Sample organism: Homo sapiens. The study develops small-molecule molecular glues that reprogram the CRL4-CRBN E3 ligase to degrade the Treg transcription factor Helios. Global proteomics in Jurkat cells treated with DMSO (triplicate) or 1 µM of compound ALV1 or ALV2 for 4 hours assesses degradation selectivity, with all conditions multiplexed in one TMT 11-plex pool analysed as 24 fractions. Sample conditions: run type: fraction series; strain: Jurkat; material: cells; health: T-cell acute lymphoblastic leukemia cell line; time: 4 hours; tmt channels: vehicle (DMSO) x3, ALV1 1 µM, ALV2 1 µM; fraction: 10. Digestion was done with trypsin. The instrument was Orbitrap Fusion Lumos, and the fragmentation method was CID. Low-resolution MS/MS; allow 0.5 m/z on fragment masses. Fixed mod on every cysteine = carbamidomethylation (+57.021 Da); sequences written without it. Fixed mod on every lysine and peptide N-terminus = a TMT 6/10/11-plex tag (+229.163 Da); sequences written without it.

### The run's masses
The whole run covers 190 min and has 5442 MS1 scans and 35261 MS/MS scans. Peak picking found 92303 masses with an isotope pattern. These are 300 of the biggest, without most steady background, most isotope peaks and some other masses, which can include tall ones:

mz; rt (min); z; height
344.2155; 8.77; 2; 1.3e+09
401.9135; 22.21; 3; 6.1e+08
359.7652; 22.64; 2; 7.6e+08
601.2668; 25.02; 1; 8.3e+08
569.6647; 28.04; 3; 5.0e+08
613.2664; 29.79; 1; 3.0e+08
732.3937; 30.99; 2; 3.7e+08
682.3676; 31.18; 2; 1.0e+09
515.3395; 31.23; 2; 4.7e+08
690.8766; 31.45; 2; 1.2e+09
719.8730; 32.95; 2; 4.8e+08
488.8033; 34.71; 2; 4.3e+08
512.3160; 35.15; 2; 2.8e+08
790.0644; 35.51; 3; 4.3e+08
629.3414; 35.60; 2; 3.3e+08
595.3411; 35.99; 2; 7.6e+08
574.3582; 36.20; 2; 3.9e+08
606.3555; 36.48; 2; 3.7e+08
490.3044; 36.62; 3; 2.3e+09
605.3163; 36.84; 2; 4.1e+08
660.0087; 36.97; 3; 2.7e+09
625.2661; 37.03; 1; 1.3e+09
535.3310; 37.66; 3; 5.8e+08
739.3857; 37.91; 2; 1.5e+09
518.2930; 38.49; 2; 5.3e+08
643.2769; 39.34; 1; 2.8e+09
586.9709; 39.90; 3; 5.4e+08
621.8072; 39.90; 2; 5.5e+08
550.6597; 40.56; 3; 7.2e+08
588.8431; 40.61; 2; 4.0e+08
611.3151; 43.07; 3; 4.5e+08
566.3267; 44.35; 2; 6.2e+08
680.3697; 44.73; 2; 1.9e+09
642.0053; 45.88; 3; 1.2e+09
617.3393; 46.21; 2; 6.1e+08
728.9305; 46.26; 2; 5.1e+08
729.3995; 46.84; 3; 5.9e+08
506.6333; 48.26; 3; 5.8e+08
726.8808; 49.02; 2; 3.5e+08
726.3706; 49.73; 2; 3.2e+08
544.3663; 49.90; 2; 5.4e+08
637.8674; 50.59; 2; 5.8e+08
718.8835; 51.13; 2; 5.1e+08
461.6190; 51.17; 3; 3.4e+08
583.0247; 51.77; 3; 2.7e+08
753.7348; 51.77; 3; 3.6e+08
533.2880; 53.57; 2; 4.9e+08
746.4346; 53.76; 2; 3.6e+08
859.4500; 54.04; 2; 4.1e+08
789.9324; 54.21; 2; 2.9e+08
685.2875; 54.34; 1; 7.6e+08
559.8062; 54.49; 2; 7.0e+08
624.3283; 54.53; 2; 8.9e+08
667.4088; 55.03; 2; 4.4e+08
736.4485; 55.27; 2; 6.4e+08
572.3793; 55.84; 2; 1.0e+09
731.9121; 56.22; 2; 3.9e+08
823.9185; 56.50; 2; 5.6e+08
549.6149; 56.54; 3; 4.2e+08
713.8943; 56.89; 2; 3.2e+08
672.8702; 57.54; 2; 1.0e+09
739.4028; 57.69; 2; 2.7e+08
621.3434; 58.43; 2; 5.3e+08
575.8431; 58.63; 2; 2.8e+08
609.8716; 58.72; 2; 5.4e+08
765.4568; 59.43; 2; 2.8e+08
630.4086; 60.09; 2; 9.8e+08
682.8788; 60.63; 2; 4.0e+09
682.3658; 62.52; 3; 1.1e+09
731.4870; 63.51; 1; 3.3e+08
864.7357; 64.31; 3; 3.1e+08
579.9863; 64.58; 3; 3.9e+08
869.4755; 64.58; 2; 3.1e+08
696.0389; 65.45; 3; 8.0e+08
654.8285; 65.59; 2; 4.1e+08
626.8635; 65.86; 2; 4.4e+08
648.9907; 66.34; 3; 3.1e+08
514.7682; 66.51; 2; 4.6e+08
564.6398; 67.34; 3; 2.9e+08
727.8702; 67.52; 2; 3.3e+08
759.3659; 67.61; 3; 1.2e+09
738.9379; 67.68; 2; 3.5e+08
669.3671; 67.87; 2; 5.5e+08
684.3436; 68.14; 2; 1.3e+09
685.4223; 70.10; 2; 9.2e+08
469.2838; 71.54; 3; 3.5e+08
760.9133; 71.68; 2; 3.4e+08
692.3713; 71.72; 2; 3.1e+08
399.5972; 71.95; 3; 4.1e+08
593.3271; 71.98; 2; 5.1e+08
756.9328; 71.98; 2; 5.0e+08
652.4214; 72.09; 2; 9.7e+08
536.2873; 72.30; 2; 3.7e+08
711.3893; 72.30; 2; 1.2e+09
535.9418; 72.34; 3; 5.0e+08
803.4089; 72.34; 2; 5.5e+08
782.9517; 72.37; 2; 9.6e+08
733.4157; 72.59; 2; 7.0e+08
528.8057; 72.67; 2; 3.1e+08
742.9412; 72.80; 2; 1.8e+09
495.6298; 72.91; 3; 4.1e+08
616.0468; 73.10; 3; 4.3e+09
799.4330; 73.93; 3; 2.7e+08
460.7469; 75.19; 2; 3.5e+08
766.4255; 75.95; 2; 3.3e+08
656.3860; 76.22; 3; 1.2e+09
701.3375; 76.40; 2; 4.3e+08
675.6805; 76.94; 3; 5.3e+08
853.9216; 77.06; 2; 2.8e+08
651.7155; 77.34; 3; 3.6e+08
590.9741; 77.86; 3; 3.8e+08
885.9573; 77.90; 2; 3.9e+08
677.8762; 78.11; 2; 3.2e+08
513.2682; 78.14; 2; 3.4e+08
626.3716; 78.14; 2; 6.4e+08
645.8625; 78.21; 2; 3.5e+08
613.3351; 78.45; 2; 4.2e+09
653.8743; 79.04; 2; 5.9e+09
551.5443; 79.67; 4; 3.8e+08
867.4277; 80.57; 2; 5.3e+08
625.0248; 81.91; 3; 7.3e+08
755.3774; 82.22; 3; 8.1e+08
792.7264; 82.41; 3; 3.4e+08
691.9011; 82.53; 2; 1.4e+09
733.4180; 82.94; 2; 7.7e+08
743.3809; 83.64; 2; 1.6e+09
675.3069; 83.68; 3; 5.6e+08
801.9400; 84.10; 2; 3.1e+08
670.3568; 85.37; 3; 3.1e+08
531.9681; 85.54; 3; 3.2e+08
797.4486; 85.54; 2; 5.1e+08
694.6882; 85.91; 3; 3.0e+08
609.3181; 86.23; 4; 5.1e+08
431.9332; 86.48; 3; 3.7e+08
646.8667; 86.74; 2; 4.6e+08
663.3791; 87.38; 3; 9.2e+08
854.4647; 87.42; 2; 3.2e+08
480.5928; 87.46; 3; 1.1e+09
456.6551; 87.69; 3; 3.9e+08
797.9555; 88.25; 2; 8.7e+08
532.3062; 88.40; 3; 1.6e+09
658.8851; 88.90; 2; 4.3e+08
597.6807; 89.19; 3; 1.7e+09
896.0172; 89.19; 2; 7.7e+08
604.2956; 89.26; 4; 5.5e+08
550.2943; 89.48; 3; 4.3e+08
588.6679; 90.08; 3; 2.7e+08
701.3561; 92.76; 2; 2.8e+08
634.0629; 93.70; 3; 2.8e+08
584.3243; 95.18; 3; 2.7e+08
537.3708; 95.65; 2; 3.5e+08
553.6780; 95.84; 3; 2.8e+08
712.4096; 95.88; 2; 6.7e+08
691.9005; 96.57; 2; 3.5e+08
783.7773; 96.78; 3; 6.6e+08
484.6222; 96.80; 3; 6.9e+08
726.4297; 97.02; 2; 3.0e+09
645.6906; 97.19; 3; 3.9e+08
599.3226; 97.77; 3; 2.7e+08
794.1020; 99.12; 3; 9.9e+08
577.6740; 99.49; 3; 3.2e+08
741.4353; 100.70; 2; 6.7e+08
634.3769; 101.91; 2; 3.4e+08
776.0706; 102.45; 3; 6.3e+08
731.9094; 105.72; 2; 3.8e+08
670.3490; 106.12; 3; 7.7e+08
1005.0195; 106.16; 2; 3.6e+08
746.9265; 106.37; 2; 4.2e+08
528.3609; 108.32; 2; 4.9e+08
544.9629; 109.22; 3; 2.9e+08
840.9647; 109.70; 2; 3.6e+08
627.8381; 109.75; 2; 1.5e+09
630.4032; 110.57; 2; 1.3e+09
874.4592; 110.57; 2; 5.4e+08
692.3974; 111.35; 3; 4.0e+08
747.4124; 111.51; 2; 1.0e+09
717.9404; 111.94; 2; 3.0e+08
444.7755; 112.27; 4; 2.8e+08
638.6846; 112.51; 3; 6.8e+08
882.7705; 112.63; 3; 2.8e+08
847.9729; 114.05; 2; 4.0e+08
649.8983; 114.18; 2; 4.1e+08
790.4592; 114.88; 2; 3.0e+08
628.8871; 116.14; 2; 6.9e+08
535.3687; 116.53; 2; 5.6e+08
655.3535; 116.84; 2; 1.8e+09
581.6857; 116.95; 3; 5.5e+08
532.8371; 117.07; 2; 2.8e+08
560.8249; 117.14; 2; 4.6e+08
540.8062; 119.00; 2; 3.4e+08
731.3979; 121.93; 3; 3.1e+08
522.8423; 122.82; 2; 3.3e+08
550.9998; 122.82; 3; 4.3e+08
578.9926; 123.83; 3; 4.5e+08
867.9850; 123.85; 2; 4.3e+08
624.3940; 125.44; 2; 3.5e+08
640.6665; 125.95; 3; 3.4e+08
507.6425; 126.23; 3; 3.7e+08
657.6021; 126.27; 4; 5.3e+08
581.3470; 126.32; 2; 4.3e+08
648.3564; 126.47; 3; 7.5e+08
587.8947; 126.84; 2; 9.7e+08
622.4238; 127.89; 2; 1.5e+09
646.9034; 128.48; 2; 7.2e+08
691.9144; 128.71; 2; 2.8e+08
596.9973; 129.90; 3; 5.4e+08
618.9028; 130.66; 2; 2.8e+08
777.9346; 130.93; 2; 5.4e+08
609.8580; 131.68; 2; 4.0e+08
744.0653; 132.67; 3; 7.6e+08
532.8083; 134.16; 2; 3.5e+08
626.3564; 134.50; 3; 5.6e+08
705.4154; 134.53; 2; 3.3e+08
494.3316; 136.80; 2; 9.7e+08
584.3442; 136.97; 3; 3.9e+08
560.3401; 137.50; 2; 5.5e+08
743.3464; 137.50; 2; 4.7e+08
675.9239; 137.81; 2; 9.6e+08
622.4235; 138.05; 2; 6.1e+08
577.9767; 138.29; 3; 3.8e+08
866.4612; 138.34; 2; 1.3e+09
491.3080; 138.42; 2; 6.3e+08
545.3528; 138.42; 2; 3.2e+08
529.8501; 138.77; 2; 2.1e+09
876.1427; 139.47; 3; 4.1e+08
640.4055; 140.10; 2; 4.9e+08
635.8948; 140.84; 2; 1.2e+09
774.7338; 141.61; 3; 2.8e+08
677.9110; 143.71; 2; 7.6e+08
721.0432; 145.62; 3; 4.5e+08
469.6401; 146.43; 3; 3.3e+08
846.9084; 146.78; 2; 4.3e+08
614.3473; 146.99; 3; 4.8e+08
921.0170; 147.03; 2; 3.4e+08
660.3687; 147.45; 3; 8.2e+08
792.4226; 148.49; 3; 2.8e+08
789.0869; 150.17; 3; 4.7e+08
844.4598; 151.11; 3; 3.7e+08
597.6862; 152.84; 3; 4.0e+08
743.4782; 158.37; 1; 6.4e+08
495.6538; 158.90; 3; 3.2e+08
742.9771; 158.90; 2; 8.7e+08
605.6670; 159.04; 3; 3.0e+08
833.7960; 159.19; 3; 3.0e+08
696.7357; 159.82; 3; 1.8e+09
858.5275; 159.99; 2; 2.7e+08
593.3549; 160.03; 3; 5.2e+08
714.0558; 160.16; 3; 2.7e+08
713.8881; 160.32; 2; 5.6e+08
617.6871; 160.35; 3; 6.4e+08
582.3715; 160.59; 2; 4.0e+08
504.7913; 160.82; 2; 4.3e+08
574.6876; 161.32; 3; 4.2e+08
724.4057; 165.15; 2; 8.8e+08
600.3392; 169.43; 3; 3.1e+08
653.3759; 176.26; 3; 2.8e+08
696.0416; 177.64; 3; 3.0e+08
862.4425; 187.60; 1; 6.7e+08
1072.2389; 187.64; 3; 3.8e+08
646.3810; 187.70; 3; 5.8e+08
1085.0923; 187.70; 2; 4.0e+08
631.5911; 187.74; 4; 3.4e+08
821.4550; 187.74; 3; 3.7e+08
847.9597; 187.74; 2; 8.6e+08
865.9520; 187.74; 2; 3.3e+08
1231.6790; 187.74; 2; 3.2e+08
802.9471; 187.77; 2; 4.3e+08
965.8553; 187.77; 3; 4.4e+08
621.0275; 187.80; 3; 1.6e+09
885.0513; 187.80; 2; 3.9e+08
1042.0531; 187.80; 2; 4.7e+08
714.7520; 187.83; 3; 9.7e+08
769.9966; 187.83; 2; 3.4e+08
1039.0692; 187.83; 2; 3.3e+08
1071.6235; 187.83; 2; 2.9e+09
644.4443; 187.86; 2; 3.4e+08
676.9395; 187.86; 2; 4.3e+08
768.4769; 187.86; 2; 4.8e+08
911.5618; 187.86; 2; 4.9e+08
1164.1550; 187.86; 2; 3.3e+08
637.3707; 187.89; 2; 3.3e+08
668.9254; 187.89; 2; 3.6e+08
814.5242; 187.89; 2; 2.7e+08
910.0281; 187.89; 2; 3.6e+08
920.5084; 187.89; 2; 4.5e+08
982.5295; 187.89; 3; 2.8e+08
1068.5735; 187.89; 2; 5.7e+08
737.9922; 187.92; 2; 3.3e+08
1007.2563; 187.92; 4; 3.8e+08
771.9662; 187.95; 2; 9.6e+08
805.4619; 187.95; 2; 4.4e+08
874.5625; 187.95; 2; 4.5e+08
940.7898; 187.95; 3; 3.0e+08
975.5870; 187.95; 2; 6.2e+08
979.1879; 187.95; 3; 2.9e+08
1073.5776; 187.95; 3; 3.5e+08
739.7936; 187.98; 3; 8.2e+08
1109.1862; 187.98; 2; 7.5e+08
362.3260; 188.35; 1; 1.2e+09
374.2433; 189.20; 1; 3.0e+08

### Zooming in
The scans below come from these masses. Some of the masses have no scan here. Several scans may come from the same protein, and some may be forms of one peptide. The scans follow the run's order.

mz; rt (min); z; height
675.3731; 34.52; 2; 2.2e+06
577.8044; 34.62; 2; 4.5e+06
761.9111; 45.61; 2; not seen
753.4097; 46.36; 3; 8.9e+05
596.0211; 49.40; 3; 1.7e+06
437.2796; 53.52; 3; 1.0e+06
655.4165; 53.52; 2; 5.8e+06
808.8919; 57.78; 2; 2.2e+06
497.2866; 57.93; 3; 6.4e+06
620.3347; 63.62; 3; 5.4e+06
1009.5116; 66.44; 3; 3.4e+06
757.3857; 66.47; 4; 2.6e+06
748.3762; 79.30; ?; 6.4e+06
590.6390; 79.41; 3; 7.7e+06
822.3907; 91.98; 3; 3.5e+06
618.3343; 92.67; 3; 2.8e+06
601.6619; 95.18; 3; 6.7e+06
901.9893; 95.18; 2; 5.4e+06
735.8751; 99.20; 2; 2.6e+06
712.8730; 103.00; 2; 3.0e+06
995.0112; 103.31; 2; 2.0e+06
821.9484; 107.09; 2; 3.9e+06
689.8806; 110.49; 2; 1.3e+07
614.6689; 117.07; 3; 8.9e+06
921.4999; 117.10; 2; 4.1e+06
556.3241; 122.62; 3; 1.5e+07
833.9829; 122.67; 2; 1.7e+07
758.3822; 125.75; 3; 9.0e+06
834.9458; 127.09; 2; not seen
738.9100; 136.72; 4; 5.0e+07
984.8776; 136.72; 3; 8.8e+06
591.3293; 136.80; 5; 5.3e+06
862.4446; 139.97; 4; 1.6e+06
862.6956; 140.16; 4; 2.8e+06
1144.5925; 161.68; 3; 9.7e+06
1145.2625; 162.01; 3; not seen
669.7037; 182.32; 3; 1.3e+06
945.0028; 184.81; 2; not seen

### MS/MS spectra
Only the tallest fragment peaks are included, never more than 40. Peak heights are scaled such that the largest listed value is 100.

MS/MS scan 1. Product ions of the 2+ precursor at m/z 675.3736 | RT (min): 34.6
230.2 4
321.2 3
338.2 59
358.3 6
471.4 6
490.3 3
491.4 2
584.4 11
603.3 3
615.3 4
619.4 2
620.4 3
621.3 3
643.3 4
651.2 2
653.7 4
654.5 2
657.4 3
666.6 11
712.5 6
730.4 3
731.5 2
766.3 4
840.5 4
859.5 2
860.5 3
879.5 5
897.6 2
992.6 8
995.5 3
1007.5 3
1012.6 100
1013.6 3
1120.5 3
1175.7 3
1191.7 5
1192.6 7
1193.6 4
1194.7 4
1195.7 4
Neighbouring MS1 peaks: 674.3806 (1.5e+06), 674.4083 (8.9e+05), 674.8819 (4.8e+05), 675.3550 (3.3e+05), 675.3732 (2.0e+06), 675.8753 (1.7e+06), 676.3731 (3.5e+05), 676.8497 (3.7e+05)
Candidate peptides:
- QLIQQGDYR [0.99]
From: Progesterone-induced-blocking factor 1 (PIBF1, Q8WXW3)
Assignments: 338.2 (y2 +YR), 766.3 (y6), 992.6 (y8 +LI), 358.3 (b1 +Q), 471.4 (b2 +L), 584.4 (b3 +I), 712.5 (b4 +Q), 840.5 (b5 +Q), 897.6 (b6 +G), 1012.6 (b7 +D), 1175.7 (b8 +Y), 321.2 (y2-NH3), 620.4 (y5-H2O), 995.5 (b7-NH3), 666.6 (p-H2O²⁺), 1013.6 (b7 M+1)

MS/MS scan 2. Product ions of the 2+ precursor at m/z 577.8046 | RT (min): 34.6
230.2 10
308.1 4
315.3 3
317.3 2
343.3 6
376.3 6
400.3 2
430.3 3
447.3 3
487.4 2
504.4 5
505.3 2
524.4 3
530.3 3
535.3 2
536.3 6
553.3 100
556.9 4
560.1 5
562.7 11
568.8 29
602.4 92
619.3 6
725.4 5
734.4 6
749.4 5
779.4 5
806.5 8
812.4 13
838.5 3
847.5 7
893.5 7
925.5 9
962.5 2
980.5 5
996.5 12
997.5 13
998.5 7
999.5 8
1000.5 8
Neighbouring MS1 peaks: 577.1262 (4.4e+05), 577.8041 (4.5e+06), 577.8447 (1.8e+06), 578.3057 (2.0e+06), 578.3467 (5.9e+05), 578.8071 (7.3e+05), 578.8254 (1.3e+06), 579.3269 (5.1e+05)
Candidate peptides:
- LGSDFGSSR [0.99]
From: Interferon regulatory factor 2-binding protein 2 (IRF2BP2, Q7Z5L9)
Assignments: 553.3 (y5), 812.4 (y8 +GSD), 343.3 (b1 +L), 400.3 (b2 +G), 487.4 (b3 +S), 602.4 (b4 +D), 749.4 (b5 +F), 806.5 (b6 +G), 893.5 (b7 +S), 980.5 (b8 +S), 535.3 (y5-H2O), 536.3 (y5-NH3), 962.5 (b8-H2O), 315.3 (a1), 568.8 (p-H2O²⁺)

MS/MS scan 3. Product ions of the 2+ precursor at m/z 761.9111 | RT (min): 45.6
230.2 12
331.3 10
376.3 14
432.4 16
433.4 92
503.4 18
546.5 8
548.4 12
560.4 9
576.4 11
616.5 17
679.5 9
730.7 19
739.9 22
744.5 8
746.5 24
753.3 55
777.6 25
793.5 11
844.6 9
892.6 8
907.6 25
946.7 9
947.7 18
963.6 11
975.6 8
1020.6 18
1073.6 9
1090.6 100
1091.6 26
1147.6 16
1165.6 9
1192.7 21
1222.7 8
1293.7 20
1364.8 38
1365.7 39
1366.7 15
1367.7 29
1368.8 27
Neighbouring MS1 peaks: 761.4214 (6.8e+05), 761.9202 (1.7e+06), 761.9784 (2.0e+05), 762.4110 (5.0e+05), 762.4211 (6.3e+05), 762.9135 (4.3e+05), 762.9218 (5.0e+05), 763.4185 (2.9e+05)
Candidate peptides:
- AMQADCLQK [0.99]
From: MHC class I polypeptide-related sequence B (MICB, Q29980)
Assignments: 376.3 (y1 +K), 777.6 (y4 +CLQ), 892.6 (y5 +D), 963.6 (y6 +A), 1091.6 (y7 +Q), 546.5 (y7²⁺), 1222.7 (y8 +M), 432.4 (b2 +AM), 560.4 (b3 +Q), 746.5 (b5 +AD), 1147.6 (b8 +CLQ), 946.7 (y6-NH3), 1073.6 (y7-H2O), 753.3 (p-H2O²⁺)

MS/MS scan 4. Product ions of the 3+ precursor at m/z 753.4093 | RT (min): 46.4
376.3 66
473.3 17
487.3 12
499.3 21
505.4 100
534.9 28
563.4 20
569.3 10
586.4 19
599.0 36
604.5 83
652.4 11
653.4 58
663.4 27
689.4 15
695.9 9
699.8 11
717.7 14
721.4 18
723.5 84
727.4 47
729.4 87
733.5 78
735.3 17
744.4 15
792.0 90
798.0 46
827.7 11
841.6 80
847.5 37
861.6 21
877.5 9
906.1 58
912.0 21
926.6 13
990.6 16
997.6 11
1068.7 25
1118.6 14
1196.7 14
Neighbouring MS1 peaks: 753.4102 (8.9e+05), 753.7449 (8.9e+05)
Candidate peptides: no reliable match

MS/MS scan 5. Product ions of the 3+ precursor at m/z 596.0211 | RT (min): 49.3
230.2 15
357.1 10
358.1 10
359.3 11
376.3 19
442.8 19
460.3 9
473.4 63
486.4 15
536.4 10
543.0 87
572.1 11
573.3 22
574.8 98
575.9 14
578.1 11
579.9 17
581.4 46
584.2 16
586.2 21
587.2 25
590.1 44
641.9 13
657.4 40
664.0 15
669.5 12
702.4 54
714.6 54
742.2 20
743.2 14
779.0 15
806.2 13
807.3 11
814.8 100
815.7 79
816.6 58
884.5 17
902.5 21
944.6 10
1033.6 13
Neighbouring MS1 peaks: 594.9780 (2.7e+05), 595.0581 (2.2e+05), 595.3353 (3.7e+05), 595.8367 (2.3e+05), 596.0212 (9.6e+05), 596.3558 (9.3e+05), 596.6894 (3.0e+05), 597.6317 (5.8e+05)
Candidate peptides:
- ETIELSPTGRPK [0.99]
From: Lymphoid-specific helicase (HELLS, Q9NRZ9)
Assignments: 376.3 (y1 +K), 473.4 (y2 +P), 486.4 (y7²⁺), 543.0 (y8²⁺ +L), 664.0 (y10²⁺ +IE), 714.6 (y11²⁺ +T), 359.3 (b1 +E), 460.3 (b2 +T), 573.3 (b3 +I), 702.4 (b4 +E), 902.5 (b6 +LS), 657.4 (b10²⁺), 669.5 (y4-NH3), 442.8 (y6²⁺ or b6-H2O²⁺), 884.5 (y6 or b6-H2O), 590.1 (p-H2O³⁺)

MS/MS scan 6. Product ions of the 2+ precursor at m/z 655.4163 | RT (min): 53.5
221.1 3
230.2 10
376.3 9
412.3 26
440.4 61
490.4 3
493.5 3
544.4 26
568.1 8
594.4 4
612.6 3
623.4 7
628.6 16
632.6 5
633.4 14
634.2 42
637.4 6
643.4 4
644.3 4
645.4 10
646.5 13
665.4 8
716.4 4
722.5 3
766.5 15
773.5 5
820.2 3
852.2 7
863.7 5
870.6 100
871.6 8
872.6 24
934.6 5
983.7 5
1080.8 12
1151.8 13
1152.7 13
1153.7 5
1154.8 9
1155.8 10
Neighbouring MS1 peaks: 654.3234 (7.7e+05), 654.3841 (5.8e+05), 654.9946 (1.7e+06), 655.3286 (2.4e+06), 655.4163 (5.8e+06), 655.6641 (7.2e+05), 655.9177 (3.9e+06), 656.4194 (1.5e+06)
Candidate peptides:
- PLPGATPAK [0.99]
From: tRNA selenocysteine 1-associated protein 1 (TRNAU1AP, Q9NX07)
Assignments: 376.3 (y1 +K), 544.4 (y3 +PA), 645.4 (y4 +T), 716.4 (y5 +A), 773.5 (y6 +G), 870.6 (y7 +P), 983.7 (y8 +L), 440.4 (b2 +PL), 594.4 (b4 +PG), 665.4 (b5 +A), 766.5 (b6 +T), 863.7 (b7 +P), 934.6 (b8 +A), 412.3 (a2), 637.4 (a5), 646.5 (p-H2O²⁺), 871.6 (y7 M+1)

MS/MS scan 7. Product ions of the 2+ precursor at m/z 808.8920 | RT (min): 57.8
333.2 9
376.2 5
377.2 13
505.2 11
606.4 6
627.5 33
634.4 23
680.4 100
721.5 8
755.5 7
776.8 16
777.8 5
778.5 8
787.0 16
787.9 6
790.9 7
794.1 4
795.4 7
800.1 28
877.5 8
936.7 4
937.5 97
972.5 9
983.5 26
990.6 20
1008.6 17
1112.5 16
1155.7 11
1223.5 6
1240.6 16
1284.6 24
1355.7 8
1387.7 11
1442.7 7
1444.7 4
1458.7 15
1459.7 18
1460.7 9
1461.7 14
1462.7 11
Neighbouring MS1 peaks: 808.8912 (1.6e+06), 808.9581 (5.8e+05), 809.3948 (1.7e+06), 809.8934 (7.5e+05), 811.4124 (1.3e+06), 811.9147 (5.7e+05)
Candidate peptides:
- FQESTDAFEASR [0.99]
From: Structural maintenance of chromosomes protein 1B (SMC1B, Q8NDV3)
Assignments: 333.2 (y3 +ASR), 680.4 (y6 +AFE), 795.4 (y7 +D), 983.5 (y9 +ST), 1112.5 (y10 +E), 1240.6 (y11 +Q), 377.2 (b1 +F), 505.2 (b2 +Q), 634.4 (b3 +E), 721.5 (b4 +S), 937.5 (b6 +TD), 1008.6 (b7 +A), 1155.7 (b8 +F), 1284.6 (b9 +E), 1355.7 (b10 +A), 1442.7 (b11 +S), 778.5 (y7-NH3), 1223.5 (y11-NH3), 990.6 (b7-H2O), 606.4 (a3), 800.1 (p-H2O²⁺)

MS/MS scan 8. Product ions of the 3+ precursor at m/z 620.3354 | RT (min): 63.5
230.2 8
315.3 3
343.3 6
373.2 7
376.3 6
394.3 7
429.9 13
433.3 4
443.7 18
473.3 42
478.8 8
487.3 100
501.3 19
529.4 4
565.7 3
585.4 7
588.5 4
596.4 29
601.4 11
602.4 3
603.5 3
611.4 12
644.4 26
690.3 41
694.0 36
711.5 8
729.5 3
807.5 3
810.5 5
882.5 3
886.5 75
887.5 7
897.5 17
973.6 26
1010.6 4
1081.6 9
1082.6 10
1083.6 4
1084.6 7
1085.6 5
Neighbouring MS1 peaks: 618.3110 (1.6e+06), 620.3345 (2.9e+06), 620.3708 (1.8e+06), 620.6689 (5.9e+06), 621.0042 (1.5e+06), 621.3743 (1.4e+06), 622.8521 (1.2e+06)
Candidate peptides:
- CN[+0.9840]GQPVPFQQPK [0.90]
- CNGQ[+0.9840]PVPFQQPK [0.05]
The fragments leave the site open.
From: Lymphoid-specific helicase (HELLS, Q9NRZ9)
Assignments for the leading candidate: 376.3 (y1 +K), 473.3 (y2 +P), 601.4 (y3 +Q), 729.5 (y4 +Q), 973.6 (y6 +PF), 487.3 (y6²⁺), 585.4 (y8²⁺ +PV), 690.3 (b4), 886.5 (b6 +PV), 443.7 (b6²⁺), 694.0 (b10²⁺), 711.5 (y4-H2O), 602.4 (y3 M+1), 887.5 (b6 M+1)

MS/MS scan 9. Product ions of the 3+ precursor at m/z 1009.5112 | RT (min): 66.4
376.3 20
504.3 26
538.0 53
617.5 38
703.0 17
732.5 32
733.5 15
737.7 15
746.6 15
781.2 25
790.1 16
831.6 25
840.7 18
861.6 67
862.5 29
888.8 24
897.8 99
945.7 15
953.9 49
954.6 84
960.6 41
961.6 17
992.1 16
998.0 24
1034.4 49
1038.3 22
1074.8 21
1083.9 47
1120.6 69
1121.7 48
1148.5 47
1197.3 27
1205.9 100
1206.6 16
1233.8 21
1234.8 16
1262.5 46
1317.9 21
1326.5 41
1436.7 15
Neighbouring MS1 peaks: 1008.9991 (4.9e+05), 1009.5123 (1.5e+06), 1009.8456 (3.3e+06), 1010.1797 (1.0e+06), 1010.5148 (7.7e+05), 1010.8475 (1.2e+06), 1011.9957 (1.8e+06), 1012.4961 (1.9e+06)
Candidate peptides:
- KENEDENSSSTNLCVEDLQK [0.99]
From: Lymphoid-specific helicase (HELLS, Q9NRZ9)
Assignments: 376.3 (y1 +K), 504.3 (y2 +Q), 617.5 (y3 +L), 732.5 (y4 +D), 861.6 (y5 +E), 960.6 (y6 +V), 1120.6 (y7 +C), 1233.8 (y8 +L), 538.0 (b5²⁺), 703.0 (b8²⁺ +ENS), 746.6 (b9²⁺ +S), 790.1 (b10²⁺ +S), 840.7 (b11²⁺ +T), 897.8 (b12²⁺ +N), 953.9 (b13²⁺ +L), 1083.9 (b15²⁺ +CV), 1148.5 (b16²⁺ +E), 1205.9 (b17²⁺ +D), 1262.5 (b18²⁺ +L), 1326.5 (b19²⁺ +Q), 781.2 (b10-H2O²⁺), 831.6 (b11-H2O²⁺), 888.8 (b12-H2O²⁺), 1034.4 (b14²⁺ or y16²⁺), 1074.8 (b15-H2O²⁺ or b5), 1317.9 (b7 or b19-NH3²⁺), 733.5 (y4 M+1), 862.5 (y5 M+1), 961.6 (y6 M+1), 1121.7 (y7 M+1), 1234.8 (y8 M+1)

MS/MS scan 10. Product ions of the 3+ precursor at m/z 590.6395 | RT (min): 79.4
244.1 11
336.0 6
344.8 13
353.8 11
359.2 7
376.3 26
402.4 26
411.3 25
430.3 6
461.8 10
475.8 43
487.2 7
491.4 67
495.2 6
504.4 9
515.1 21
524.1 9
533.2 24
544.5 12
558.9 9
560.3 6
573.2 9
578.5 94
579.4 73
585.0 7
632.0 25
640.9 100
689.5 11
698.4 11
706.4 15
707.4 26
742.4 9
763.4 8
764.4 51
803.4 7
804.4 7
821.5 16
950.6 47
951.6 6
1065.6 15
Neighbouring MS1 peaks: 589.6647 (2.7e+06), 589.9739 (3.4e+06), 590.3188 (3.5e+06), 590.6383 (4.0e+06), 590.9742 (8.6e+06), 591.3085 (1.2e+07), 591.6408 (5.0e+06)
Candidate peptides:
- QAPESPWEEQLAR [0.90]
From: DNA-directed RNA polymerase, mitochondrial (POLRMT, O00411)
Assignments: 359.2 (y3 +LAR), 487.2 (y4 +Q), 244.1 (y4²⁺), 515.1 (y8²⁺), 742.4 (b5), 706.4 (b10²⁺), 821.5 (b6-H2O), 504.4 (b7-H2O²⁺), 411.3 (b2-H2O or b6-H2O²⁺)

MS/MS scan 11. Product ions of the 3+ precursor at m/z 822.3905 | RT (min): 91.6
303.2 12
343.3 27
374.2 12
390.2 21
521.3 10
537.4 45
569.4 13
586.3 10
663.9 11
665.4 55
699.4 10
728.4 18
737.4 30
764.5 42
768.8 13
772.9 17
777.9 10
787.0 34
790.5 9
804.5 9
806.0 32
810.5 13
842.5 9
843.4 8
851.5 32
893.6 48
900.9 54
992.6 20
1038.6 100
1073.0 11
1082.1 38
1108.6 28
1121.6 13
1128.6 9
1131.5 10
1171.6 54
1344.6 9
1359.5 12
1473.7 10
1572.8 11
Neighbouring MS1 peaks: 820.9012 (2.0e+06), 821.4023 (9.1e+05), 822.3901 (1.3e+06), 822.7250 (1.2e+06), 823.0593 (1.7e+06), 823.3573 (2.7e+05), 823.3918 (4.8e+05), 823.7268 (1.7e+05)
Candidate peptides:
- LPEGCGGGGGGSEEVEVQFSAGR [0.99]
From: Carnosine N-methyltransferase (CARNMT1, Q8N4J0)
Assignments: 303.2 (y3 +AGR), 390.2 (y4 +S), 537.4 (y5 +F), 665.4 (y6 +Q), 764.5 (y7 +V), 893.6 (y8 +E), 992.6 (y9 +V), 1121.6 (y10 +E), 343.3 (b1 +L), 569.4 (b3 +PE), 1128.6 (b11), 1344.6 (b13 +SE), 1473.7 (b14 +E), 737.4 (b14²⁺), 1572.8 (b15 +V), 787.0 (b15²⁺), 851.5 (b16²⁺ +E), 900.9 (b17²⁺ +V), 1038.6 (b19²⁺ +QF), 1082.1 (b20²⁺ +S), 663.9 (b13-H2O²⁺), 728.4 (b14-H2O²⁺), 777.9 (b15-H2O²⁺), 842.5 (b16-H2O²⁺), 1073.0 (b20-H2O²⁺), 1108.6 (b21-H2O²⁺)

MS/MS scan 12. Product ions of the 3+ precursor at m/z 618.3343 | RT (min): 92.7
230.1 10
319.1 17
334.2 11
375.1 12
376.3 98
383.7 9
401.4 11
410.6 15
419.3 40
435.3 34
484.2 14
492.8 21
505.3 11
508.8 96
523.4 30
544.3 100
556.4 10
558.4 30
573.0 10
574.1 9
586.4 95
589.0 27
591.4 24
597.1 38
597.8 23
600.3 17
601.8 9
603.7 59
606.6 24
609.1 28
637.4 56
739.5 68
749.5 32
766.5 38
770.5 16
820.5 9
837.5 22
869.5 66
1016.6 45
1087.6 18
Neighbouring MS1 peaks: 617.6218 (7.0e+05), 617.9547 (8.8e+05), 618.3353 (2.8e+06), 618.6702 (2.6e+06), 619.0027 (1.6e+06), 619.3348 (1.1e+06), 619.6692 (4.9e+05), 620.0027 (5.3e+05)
Candidate peptides:
- TGVAPDVFAENM[+15.9949]K [0.99]
From: Hydroxymethylglutaryl-CoA synthase, cytoplasmic (HMGCS1, Q01581)
Assignments: 376.3 (y1 +K), 523.4 (y2 +M[+15.9949]), 637.4 (y3 +N), 766.5 (y4 +E), 383.7 (y4²⁺), 837.5 (y5 +A), 419.3 (y5²⁺), 492.8 (y6²⁺ +F), 558.4 (b4), 770.5 (b6 +PD), 869.5 (b7 +V), 435.3 (b7²⁺), 1016.6 (b8 +F), 508.8 (b8²⁺), 1087.6 (b9 +A), 544.3 (b9²⁺), 609.1 (b10²⁺ +E), 739.5 (b12²⁺ +NM[+15.9949]), 505.3 (y2-H2O), 749.5 (y4-NH3), 820.5 (y5-NH3)

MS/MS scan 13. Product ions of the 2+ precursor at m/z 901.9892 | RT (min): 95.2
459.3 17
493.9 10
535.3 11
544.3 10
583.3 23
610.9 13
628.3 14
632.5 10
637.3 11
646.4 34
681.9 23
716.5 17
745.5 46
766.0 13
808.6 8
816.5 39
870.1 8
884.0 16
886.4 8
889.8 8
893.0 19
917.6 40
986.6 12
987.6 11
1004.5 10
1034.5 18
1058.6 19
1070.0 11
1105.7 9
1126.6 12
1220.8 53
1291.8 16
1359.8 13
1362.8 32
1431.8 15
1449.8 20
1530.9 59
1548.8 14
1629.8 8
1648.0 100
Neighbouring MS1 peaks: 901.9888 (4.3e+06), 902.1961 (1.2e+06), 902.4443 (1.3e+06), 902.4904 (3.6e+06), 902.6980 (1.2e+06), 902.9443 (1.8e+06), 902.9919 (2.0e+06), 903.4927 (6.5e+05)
Candidate peptides:
- TLSTIATSTDAASVVH [0.99]
From: Hydroxyacyl-coenzyme A dehydrogenase, mitochondrial (HADH, Q16836)
Assignments: 583.3 (y6), 886.4 (y9 +STD), 1058.6 (y11 +AT), 1359.8 (y14 +STI), 632.5 (b4), 745.5 (b5 +I), 816.5 (b6 +A), 917.6 (b7 +T), 1004.5 (b8 +S), 1105.7 (b9 +T), 1220.8 (b10 +D), 1291.8 (b11 +A), 1362.8 (b12 +A), 1449.8 (b13 +S), 1548.8 (b14 +V), 1648.0 (b15 +V), 986.6 (b8-H2O), 1431.8 (b13-H2O), 1530.9 (b14-H2O), 893.0 (p-H2O²⁺)

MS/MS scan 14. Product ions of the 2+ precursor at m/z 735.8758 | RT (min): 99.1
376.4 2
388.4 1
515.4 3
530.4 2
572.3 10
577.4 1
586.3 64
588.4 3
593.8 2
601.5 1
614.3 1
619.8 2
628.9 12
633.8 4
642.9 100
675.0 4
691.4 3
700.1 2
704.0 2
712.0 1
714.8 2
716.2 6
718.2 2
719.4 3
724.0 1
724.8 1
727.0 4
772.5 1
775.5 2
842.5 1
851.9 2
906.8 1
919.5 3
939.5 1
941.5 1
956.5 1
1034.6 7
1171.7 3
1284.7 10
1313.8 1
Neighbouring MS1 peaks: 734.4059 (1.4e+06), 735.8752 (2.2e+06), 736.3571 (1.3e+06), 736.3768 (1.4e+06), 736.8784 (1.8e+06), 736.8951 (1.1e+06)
Candidate peptides:
- IGDQEFDHLPA [0.99]
From: Crk-like protein (CRKL, P46109)
Assignments: 515.4 (b3 +IGD), 772.5 (b5 +QE), 919.5 (b6 +F), 1034.6 (b7 +D), 1171.7 (b8 +H), 586.3 (b8²⁺), 1284.7 (b9 +L), 642.9 (b9²⁺), 691.4 (b10²⁺ +P), 727.0 (p-H2O²⁺)

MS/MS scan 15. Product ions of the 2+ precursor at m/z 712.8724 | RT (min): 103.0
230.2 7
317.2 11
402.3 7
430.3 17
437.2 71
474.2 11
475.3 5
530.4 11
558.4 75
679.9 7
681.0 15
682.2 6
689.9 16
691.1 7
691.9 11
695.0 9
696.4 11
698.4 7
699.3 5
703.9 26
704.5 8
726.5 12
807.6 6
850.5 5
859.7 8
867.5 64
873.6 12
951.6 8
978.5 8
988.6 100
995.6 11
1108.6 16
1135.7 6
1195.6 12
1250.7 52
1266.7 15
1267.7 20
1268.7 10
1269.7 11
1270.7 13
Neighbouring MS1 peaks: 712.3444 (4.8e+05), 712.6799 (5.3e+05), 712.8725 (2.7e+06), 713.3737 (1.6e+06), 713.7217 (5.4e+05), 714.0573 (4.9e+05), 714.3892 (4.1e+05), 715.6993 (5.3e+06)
Candidate peptides:
- SLQPAFDFDR [0.99]
From: Zinc finger C3HC-type protein 1 (ZC3HC1, Q86WB0)
Assignments: 437.2 (y3 +FDR), 867.5 (y7), 995.6 (y8 +Q), 1108.6 (y9 +L), 317.2 (b1 +S), 430.3 (b2 +L), 558.4 (b3 +Q), 726.5 (b5 +PA), 873.6 (b6 +F), 988.6 (b7 +D), 1135.7 (b8 +F), 1250.7 (b9 +D), 850.5 (y7-NH3), 978.5 (y8-NH3), 402.3 (a2), 530.4 (a3), 703.9 (p-H2O²⁺)

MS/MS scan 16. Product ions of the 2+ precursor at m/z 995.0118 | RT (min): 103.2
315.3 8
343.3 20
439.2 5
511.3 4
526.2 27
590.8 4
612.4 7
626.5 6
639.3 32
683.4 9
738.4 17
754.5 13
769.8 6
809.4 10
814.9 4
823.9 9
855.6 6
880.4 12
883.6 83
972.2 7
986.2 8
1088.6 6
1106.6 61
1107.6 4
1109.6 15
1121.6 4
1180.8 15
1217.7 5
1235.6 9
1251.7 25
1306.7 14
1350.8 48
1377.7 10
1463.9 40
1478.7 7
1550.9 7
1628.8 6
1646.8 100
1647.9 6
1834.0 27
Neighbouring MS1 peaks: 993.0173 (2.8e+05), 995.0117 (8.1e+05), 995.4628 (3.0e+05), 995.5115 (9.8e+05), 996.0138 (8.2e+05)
Candidate peptides:
- LPATAAEPEAAVISN[-17.0265]GEH [0.75]
From: Hydroxymethylglutaryl-CoA synthase, cytoplasmic (HMGCS1, Q01581), if the peptide is right
Assignments: 439.2 (y4), 526.2 (y5 +S), 639.3 (y6 +I), 738.4 (y7 +V), 809.4 (y8 +A), 880.4 (y9 +A), 1106.6 (y11 +PE), 1235.6 (y12 +E), 1306.7 (y13 +A), 1377.7 (y14 +A), 1478.7 (y15 +T), 1646.8 (y17 +PA), 823.9 (y17²⁺), 343.3 (b1 +L), 511.3 (b3 +PA), 612.4 (b4 +T), 683.4 (b5 +A), 754.5 (b6 +A), 883.6 (b7 +E), 1109.6 (b9 +PE), 1180.8 (b10 +A), 1251.7 (b11 +A), 1350.8 (b12 +V), 1463.9 (b13 +I), 1550.9 (b14 +S), 1647.9 (b15 +N[-17.0265]), 1834.0 (b17 +GE), 1088.6 (y11-H2O), 1217.7 (y12-H2O), 1628.8 (y17-H2O), 814.9 (y17-H2O²⁺), 315.3 (a1), 855.6 (a7), 986.2 (p-H2O²⁺), 1107.6 (y11 M+1)

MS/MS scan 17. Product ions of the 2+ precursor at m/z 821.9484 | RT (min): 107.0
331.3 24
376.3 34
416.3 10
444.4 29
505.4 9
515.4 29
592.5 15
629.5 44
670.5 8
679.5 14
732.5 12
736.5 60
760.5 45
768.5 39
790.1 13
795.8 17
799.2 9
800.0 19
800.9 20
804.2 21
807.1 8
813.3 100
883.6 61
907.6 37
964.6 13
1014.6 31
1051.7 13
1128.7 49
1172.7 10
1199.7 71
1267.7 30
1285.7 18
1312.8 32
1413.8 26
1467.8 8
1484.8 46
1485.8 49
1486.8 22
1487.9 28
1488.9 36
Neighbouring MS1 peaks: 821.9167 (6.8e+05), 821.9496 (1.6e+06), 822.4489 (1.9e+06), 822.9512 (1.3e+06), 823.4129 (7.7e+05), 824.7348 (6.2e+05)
Candidate peptides:
- TIANMFGSSEK [0.99]
From: Lymphoid-specific helicase (HELLS, Q9NRZ9)
Assignments: 376.3 (y1 +K), 505.4 (y2 +E), 592.5 (y3 +S), 679.5 (y4 +S), 736.5 (y5 +G), 883.6 (y6 +F), 1014.6 (y7 +M), 1128.7 (y8 +N), 1199.7 (y9 +A), 1312.8 (y10 +I), 331.3 (b1 +T), 444.4 (b2 +I), 515.4 (b3 +A), 629.5 (b4 +N), 760.5 (b5 +M), 907.6 (b6 +F), 964.6 (b7 +G), 1051.7 (b8 +S), 1267.7 (b10 +SE), 416.3 (a2), 732.5 (a5), 813.3 (p-H2O²⁺)

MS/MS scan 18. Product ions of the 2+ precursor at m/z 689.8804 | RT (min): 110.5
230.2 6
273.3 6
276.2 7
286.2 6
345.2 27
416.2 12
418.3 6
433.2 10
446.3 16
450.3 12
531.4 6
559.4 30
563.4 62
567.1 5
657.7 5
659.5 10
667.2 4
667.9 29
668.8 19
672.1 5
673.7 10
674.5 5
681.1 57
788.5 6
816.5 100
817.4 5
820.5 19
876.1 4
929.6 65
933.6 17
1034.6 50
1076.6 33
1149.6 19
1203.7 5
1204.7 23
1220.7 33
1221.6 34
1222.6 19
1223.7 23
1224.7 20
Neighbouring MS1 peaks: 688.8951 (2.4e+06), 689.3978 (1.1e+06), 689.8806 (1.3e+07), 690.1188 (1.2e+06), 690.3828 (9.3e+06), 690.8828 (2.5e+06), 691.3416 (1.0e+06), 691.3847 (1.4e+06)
Candidate peptides:
- DTLQEIFQR [0.99]
From: Josephin-1 (JOSD1, Q15040)
Assignments: 450.3 (y3 +FQR), 563.4 (y4 +I), 820.5 (y6 +QE), 933.6 (y7 +L), 1034.6 (y8 +T), 345.2 (b1 +D), 446.3 (b2 +T), 559.4 (b3 +L), 816.5 (b5 +QE), 929.6 (b6 +I), 1076.6 (b7 +F), 1204.7 (b8 +Q), 286.2 (y2-NH3), 433.2 (y3-NH3), 418.3 (a2), 531.4 (a3), 659.5 (a4), 788.5 (a5), 681.1 (p-H2O²⁺), 817.4 (b5 M+1)

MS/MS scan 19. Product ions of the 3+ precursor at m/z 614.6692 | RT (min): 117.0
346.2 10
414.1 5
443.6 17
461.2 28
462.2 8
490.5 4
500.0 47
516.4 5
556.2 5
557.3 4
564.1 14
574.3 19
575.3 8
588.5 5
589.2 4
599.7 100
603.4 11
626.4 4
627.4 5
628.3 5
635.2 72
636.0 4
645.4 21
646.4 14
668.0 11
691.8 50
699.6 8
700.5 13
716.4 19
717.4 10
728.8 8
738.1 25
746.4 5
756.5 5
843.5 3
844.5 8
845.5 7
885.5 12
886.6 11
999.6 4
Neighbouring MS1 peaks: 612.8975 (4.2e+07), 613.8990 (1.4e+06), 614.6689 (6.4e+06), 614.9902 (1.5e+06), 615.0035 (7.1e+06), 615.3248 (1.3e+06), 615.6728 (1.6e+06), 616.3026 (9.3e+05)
Candidate peptides:
- ALSSPAELQAAIDGNR [0.99]
From: AT-rich interactive domain-containing protein 3B (ARID3B, Q8IVW6)
Assignments: 346.2 (y3 +GNR), 461.2 (y4 +D), 574.3 (y5 +I), 645.4 (y6 +A), 716.4 (y7 +A), 844.5 (y8 +Q), 588.5 (b4), 756.5 (b6 +PA), 885.5 (b7 +E), 500.0 (b8²⁺ +L), 564.1 (b9²⁺ +Q), 599.7 (b10²⁺ +A), 635.2 (b11²⁺ +A), 691.8 (b12²⁺ +I), 627.4 (y6-H2O), 462.2 (y4 M+1), 575.3 (y5 M+1), 717.4 (y7 M+1)

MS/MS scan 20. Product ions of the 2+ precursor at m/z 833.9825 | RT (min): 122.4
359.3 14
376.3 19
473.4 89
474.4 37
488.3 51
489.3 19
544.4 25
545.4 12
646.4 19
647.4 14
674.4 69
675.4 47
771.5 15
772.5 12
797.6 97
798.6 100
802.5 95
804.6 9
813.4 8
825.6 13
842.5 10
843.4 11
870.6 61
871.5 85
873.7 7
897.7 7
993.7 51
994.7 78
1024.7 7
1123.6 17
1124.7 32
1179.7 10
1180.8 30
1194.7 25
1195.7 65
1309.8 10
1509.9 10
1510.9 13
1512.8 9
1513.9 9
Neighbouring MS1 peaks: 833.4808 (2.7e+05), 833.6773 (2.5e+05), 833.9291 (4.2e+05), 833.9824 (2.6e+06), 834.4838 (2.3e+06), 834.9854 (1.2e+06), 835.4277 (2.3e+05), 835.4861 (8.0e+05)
Candidate peptides:
- EEWPVPGVAPK [0.99]
From: Phostensin (PPP1R18, Q6NYC8)
Assignments: 376.3 (y1 +K), 473.4 (y2 +P), 544.4 (y3 +A), 797.6 (y6 +PGV), 993.7 (y8 +PV), 1179.7 (y9 +W), 359.3 (b1 +E), 488.3 (b2 +E), 674.4 (b3 +W), 771.5 (b4 +P), 870.6 (b5 +V), 1024.7 (b7 +PG), 1123.6 (b8 +V), 1194.7 (b9 +A), 646.4 (a3), 842.5 (a5), 474.4 (y2 M+1), 489.3 (b2 M+1), 545.4 (y3 M+1)

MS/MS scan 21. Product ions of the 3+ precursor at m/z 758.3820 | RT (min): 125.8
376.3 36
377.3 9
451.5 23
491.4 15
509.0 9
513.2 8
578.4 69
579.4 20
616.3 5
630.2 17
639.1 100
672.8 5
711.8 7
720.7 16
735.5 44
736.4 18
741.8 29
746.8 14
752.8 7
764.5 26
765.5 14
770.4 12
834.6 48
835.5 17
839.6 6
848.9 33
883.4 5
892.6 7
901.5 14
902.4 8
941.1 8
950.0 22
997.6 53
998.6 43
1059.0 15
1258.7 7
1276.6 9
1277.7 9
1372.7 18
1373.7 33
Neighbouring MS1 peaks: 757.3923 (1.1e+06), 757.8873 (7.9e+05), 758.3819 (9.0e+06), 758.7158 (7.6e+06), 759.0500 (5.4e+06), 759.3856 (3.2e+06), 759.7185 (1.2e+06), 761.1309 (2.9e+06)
Candidate peptides:
- NYLDVYPYDHWSDK [0.99]
From: DNA topoisomerase 3-alpha (TOP3A, Q13472)
Assignments: 376.3 (y1 +K), 491.4 (y2 +D), 578.4 (y3 +S), 764.5 (y4 +W), 901.5 (y5 +H), 451.5 (y5²⁺), 509.0 (y6²⁺ +D), 1276.6 (y8 +PY), 639.1 (y8²⁺), 720.7 (y9²⁺ +Y), 770.4 (y10²⁺ +V), 735.5 (b4), 834.6 (b5 +V), 997.6 (b6 +Y), 1372.7 (b9 +PYD), 848.9 (b11²⁺ +HW), 1258.7 (y8-H2O), 839.6 (b11-H2O²⁺), 752.8 (p-H2O³⁺), 377.3 (y1 M+1), 579.4 (y3 M+1), 736.4 (b4 M+1), 765.5 (y4 M+1), 835.5 (b5 M+1), 902.4 (y5 M+1), 998.6 (b6 M+1), 1277.7 (y8 M+1)

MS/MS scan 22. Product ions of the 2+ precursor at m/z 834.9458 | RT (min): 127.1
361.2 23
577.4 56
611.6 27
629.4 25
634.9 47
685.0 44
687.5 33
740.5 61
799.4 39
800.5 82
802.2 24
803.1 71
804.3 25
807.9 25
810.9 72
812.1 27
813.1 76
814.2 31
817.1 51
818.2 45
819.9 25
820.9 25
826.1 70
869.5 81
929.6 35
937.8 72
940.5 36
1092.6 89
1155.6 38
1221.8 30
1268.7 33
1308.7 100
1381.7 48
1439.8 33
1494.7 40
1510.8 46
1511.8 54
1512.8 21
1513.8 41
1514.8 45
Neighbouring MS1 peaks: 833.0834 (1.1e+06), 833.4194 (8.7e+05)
Candidate peptides:
- MSEYEATNLLIR [0.99]
From: Protein virilizer homolog (VIRMA, Q69YN4)
Assignments: 800.5 (y7), 929.6 (y8 +E), 1092.6 (y9 +Y), 1221.8 (y10 +E), 611.6 (y10²⁺), 1308.7 (y11 +S), 361.2 (b1 +M), 577.4 (b3 +SE), 740.5 (b4 +Y), 869.5 (b5 +E), 940.5 (b6 +A), 1155.6 (b8 +TN), 1268.7 (b9 +L), 1381.7 (b10 +L), 1494.7 (b11 +I), 826.1 (p-H2O²⁺)

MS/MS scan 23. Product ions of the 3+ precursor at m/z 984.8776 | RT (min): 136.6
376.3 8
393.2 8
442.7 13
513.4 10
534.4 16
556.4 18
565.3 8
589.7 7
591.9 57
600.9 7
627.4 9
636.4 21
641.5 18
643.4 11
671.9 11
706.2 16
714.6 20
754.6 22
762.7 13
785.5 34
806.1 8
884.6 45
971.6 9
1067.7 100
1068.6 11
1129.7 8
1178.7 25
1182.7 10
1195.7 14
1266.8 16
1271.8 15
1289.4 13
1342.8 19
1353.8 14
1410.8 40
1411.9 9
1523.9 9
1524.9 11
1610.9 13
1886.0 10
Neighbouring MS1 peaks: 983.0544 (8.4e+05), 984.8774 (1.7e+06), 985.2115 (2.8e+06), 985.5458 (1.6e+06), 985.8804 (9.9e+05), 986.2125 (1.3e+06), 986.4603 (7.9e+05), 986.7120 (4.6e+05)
Candidate peptides:
- AAASLAAVSGTAAASLGSAQPTDLGAHK [0.99]
From: Interferon regulatory factor 2-binding protein 2 (IRF2BP2, Q7Z5L9)
Assignments: 376.3 (y1 +K), 513.4 (y2 +H), 641.5 (y4 +GA), 754.6 (y5 +L), 1067.7 (y8 +PTD), 534.4 (y8²⁺), 1195.7 (y9 +Q), 1266.8 (y10 +A), 1353.8 (y11 +S), 1410.8 (y12 +G), 1523.9 (y13 +L), 762.7 (y13²⁺), 1610.9 (y14 +S), 806.1 (y14²⁺), 643.4 (b5), 714.6 (b6 +A), 785.5 (b7 +A), 393.2 (b7²⁺), 884.6 (b8 +V), 971.6 (b9 +S), 1129.7 (b11 +GT), 565.3 (b11²⁺), 600.9 (b12²⁺ +A), 1271.8 (b13 +A), 1342.8 (b14 +A), 671.9 (b14²⁺), 1886.0 (b20), 1289.4 (b27²⁺), 1178.7 (y9-NH3), 1182.7 (b12-H2O), 1524.9 (b16-H2O), 636.4 (b13²⁺ or y18-H2O³⁺), 1068.6 (y8 M+1)

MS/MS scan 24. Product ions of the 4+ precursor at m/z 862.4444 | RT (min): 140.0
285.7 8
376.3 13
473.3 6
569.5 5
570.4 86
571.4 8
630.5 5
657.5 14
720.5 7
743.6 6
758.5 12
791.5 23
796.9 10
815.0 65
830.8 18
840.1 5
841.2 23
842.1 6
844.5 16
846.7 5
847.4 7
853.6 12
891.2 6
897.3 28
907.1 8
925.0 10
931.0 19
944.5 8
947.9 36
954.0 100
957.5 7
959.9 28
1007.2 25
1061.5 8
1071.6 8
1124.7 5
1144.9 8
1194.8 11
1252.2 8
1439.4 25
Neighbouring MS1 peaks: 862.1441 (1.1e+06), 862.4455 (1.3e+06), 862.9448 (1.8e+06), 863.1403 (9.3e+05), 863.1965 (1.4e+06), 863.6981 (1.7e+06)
Candidate peptides:
- ILPVYEQGSHFQPSTVEM[+15.9949]VDGETSPPK [0.99]
From: DNA topoisomerase 3-alpha (TOP3A, Q13472)
Assignments: 376.3 (y1 +K), 570.4 (y3 +PP), 285.7 (y3²⁺), 657.5 (y4 +S), 758.5 (y5 +T), 815.0 (b12²⁺), 907.1 (b14²⁺ +PS), 957.5 (b15²⁺ +T), 1007.2 (b16²⁺ +V), 1071.6 (b17²⁺ +E), 1144.9 (b18²⁺ +M[+15.9949]), 1194.8 (b19²⁺ +V), 1439.4 (b24²⁺), 944.5 (y7 or b6), 1252.2 (b20²⁺ or y21²⁺), 571.4 (y3 M+1)

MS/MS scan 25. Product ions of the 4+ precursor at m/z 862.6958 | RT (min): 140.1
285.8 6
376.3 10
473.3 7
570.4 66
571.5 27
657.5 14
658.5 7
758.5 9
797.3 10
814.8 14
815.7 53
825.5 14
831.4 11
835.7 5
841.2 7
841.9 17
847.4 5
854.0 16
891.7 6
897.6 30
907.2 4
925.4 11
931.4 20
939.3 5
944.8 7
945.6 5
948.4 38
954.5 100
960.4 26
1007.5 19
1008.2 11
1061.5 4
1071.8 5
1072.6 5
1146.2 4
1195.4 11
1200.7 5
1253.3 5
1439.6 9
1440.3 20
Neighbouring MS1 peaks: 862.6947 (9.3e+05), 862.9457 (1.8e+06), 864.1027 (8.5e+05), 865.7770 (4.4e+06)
Candidate peptides:
- ILPVYEQGSHFQPSTVEM[+15.9949]VDGETSPPK isolated at M+1 [0.90]
From: DNA topoisomerase 3-alpha (TOP3A, Q13472)
Assignments: 376.3 (y1 +K), 473.3 (y2 +P), 570.4 (y3 +P), 285.8 (y3²⁺), 657.5 (y4 +S), 758.5 (y5 +T), 815.7 (b5), 1072.6 (b7 +EQ), 814.8 (b12²⁺), 907.2 (b14²⁺ +PS), 1007.5 (b16²⁺ +TV), 1071.8 (b17²⁺ +E), 1439.6 (b24²⁺), 948.4 (b15-H2O²⁺), 571.5 (y3 M+1), 658.5 (y4 M+1)

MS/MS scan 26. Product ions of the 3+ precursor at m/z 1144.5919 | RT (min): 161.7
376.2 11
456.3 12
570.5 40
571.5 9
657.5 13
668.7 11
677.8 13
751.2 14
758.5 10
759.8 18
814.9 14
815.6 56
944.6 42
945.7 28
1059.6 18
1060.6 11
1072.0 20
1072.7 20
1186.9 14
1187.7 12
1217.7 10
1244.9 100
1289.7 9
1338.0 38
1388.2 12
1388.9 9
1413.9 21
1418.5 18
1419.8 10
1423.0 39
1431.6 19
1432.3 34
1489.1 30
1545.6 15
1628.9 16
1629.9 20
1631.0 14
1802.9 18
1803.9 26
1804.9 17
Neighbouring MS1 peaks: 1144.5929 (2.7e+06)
Candidate peptides:
- ILPVYEQ[+0.9840]GSHFQPSTVEMVDGETSPPK [0.20]
- ILPVYEQGSHFQPSTVEMVDGETSPPK isolated at M+1 [0.20]
- ILPVYEQGSHFQ[+0.9840]PSTVEMVDGETSPPK [0.05]
From: DNA topoisomerase 3-alpha (TOP3A, Q13472), if the peptide is right
Assignments for the leading candidate: 376.2 (y1 +K), 570.5 (y3 +PP), 657.5 (y4 +S), 758.5 (y5 +T), 1059.6 (y8 +DGE), 1289.7 (y10 +MV), 1802.9 (y15), 1489.1 (y25²⁺), 1545.6 (y26²⁺ +L), 815.6 (b5), 1217.7 (b9), 1629.9 (b12 +HFQ), 1072.0 (b17²⁺), 1186.9 (b19²⁺ +MV), 1338.0 (b22²⁺ +DGE), 1388.2 (b23²⁺ +T), 1423.0 (b24-H2O²⁺), 456.3 (b2 or y2-NH3), 944.6 (y7 or b6), 1244.9 (y21²⁺ or b20²⁺), 571.5 (y3 M+1), 1060.6 (y8 M+1), 1631.0 (b12 M+1)

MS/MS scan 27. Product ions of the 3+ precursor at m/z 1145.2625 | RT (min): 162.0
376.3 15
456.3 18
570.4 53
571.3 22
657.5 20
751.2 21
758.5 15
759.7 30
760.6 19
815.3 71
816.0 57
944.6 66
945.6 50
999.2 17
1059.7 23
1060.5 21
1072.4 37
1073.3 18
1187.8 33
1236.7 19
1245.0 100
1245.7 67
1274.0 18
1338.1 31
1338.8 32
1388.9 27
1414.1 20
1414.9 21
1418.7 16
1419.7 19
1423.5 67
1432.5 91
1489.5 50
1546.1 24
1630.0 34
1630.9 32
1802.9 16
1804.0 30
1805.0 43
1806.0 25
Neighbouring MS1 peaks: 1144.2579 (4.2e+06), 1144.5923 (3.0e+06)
Candidate peptides:
- ILPVYEQGSHFQPSTVEMVDGETSPPK isolated at M+3 [0.95]
- ILPVYEQ[+0.9840]GSHFQPSTVEMVDGETSPPK isolated at M+2 [0.05]
A deamidated peptide is hard to tell from a heavier isotope of the unmodified one.
From: DNA topoisomerase 3-alpha (TOP3A, Q13472)
Assignments for the leading candidate: 376.3 (y1 +K), 570.4 (y3 +PP), 657.5 (y4 +S), 758.5 (y5 +T), 1059.7 (y8 +DGE), 1418.7 (y11 +EMV), 759.7 (y12²⁺ +V), 1802.9 (y15 +PST), 751.2 (b11²⁺), 815.3 (b12²⁺ +Q), 456.3 (b2 or y2-NH3), 944.6 (y7 or b6), 571.3 (y3 M+1)

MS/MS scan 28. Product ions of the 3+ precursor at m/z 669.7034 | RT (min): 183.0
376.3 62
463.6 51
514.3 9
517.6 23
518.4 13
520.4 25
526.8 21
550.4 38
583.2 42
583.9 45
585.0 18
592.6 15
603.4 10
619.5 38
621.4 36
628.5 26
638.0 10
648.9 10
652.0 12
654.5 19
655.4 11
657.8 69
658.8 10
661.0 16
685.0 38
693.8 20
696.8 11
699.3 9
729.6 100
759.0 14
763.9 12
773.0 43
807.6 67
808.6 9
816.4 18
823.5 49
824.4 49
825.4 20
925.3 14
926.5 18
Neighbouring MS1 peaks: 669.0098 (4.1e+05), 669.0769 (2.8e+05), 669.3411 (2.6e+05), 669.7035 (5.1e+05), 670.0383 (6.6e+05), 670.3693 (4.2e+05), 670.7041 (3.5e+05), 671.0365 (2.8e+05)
Candidate peptides:
- AQQALNALESMASSK [0.90]
From: Ectopic P granules protein 5 homolog (EPG5, Q9HCE0)
Assignments: 376.3 (y1 +K), 550.4 (y3 +SS), 621.4 (y4 +A), 926.5 (b7), 520.4 (b8²⁺ +L), 693.8 (b11²⁺ +ESM), 729.6 (b12²⁺ +A), 773.0 (b13²⁺ +S), 816.4 (b14²⁺ +S), 603.4 (y4-H2O), 619.5 (b10-H2O²⁺), 685.0 (b11-H2O²⁺), 763.9 (b13-H2O²⁺), 807.6 (b14-H2O²⁺), 463.6 (y2 or b7²⁺), 628.5 (b10²⁺ or b4)

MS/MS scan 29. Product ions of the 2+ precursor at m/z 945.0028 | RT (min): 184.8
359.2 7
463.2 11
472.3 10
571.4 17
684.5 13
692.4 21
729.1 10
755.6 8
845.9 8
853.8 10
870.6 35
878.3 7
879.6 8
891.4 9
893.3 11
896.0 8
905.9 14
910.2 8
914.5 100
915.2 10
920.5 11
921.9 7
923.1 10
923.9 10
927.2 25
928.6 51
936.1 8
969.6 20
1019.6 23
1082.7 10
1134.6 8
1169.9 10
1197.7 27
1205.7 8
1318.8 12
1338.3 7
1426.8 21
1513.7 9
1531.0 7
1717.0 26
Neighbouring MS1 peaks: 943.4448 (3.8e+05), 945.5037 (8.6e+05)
Candidate peptides: none found

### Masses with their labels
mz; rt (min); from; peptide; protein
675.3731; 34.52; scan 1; QLIQQGDYR; PIBF1
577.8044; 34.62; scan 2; LGSDFGSSR; IRF2BP2
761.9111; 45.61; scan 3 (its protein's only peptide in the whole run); AMQADCLQK; MICB (rests on one peptide)
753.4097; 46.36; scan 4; not assigned; -
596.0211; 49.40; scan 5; ETIELSPTGRPK; HELLS
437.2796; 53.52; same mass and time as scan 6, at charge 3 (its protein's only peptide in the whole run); PLPGATPAK; TRNAU1AP (rests on one peptide)
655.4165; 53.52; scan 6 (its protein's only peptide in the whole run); PLPGATPAK; TRNAU1AP (rests on one peptide)
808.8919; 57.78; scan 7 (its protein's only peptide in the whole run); FQESTDAFEASR; SMC1B (rests on one peptide)
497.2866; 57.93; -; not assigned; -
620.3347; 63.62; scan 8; CN[+0.9840]GQPVPFQQPK (site uncertain); HELLS
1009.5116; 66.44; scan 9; KENEDENSSSTNLCVEDLQK; HELLS
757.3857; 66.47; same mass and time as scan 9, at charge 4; KENEDENSSSTNLCVEDLQK; HELLS
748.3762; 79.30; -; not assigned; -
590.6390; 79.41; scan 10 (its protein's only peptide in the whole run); QAPESPWEEQLAR; POLRMT (rests on one peptide)
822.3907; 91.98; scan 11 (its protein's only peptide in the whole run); LPEGCGGGGGGSEEVEVQFSAGR; CARNMT1 (rests on one peptide)
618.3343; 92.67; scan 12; TGVAPDVFAENM[+15.9949]K; HMGCS1
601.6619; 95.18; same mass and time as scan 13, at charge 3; TLSTIATSTDAASVVH; HADH
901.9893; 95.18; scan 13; TLSTIATSTDAASVVH; HADH
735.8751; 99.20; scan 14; IGDQEFDHLPA; CRKL
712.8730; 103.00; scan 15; SLQPAFDFDR; ZC3HC1
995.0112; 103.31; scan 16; LPATAAEPEAAVISN[-17.0265]GEH (uncertain); HMGCS1, if the peptide is right
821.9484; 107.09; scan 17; TIANMFGSSEK; HELLS
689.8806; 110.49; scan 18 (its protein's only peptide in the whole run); DTLQEIFQR; JOSD1 (rests on one peptide)
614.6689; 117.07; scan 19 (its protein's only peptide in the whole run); ALSSPAELQAAIDGNR; ARID3B (rests on one peptide)
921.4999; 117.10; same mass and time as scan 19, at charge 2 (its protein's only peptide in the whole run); ALSSPAELQAAIDGNR; ARID3B (rests on one peptide)
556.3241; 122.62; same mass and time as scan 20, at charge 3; EEWPVPGVAPK; PPP1R18
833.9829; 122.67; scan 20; EEWPVPGVAPK; PPP1R18
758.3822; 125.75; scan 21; NYLDVYPYDHWSDK; TOP3A
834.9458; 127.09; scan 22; MSEYEATNLLIR; VIRMA
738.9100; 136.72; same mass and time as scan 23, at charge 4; AAASLAAVSGTAAASLGSAQPTDLGAHK; IRF2BP2
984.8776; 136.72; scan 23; AAASLAAVSGTAAASLGSAQPTDLGAHK; IRF2BP2
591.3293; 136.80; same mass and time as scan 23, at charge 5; AAASLAAVSGTAAASLGSAQPTDLGAHK; IRF2BP2
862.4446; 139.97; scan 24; ILPVYEQGSHFQPSTVEM[+15.9949]VDGETSPPK; TOP3A
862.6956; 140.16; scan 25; ILPVYEQGSHFQPSTVEM[+15.9949]VDGETSPPK isolated at M+1; TOP3A
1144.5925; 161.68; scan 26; ILPVYEQ[+0.9840]GSHFQPSTVEMVDGETSPPK (only a guess); TOP3A, if the peptide is right
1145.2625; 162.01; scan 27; ILPVYEQGSHFQPSTVEMVDGETSPPK isolated at M+3; TOP3A
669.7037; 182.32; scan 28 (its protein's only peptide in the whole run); AQQALNALESMASSK; EPG5 (rests on one peptide)
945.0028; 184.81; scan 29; not assigned; -

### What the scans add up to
- Scans 2 and 23: 2 peptides of Interferon regulatory factor 2-binding protein 2 (IRF2BP2, Q7Z5L9). These scans cover residues 129-137 and 209-236 of its 587 residues.
- Scans 5, 8, 9 and 17: 4 peptides of Lymphoid-specific helicase (HELLS, Q9NRZ9). These scans cover residues 156-175, 205-216 and 487-509 of its 838 residues.
- Scans 21, 24, 25 and 27: 2 peptides of DNA topoisomerase 3-alpha (TOP3A, Q13472). These scans cover residues 476-516 of its 1001 residues. Scan 26 may belong here too.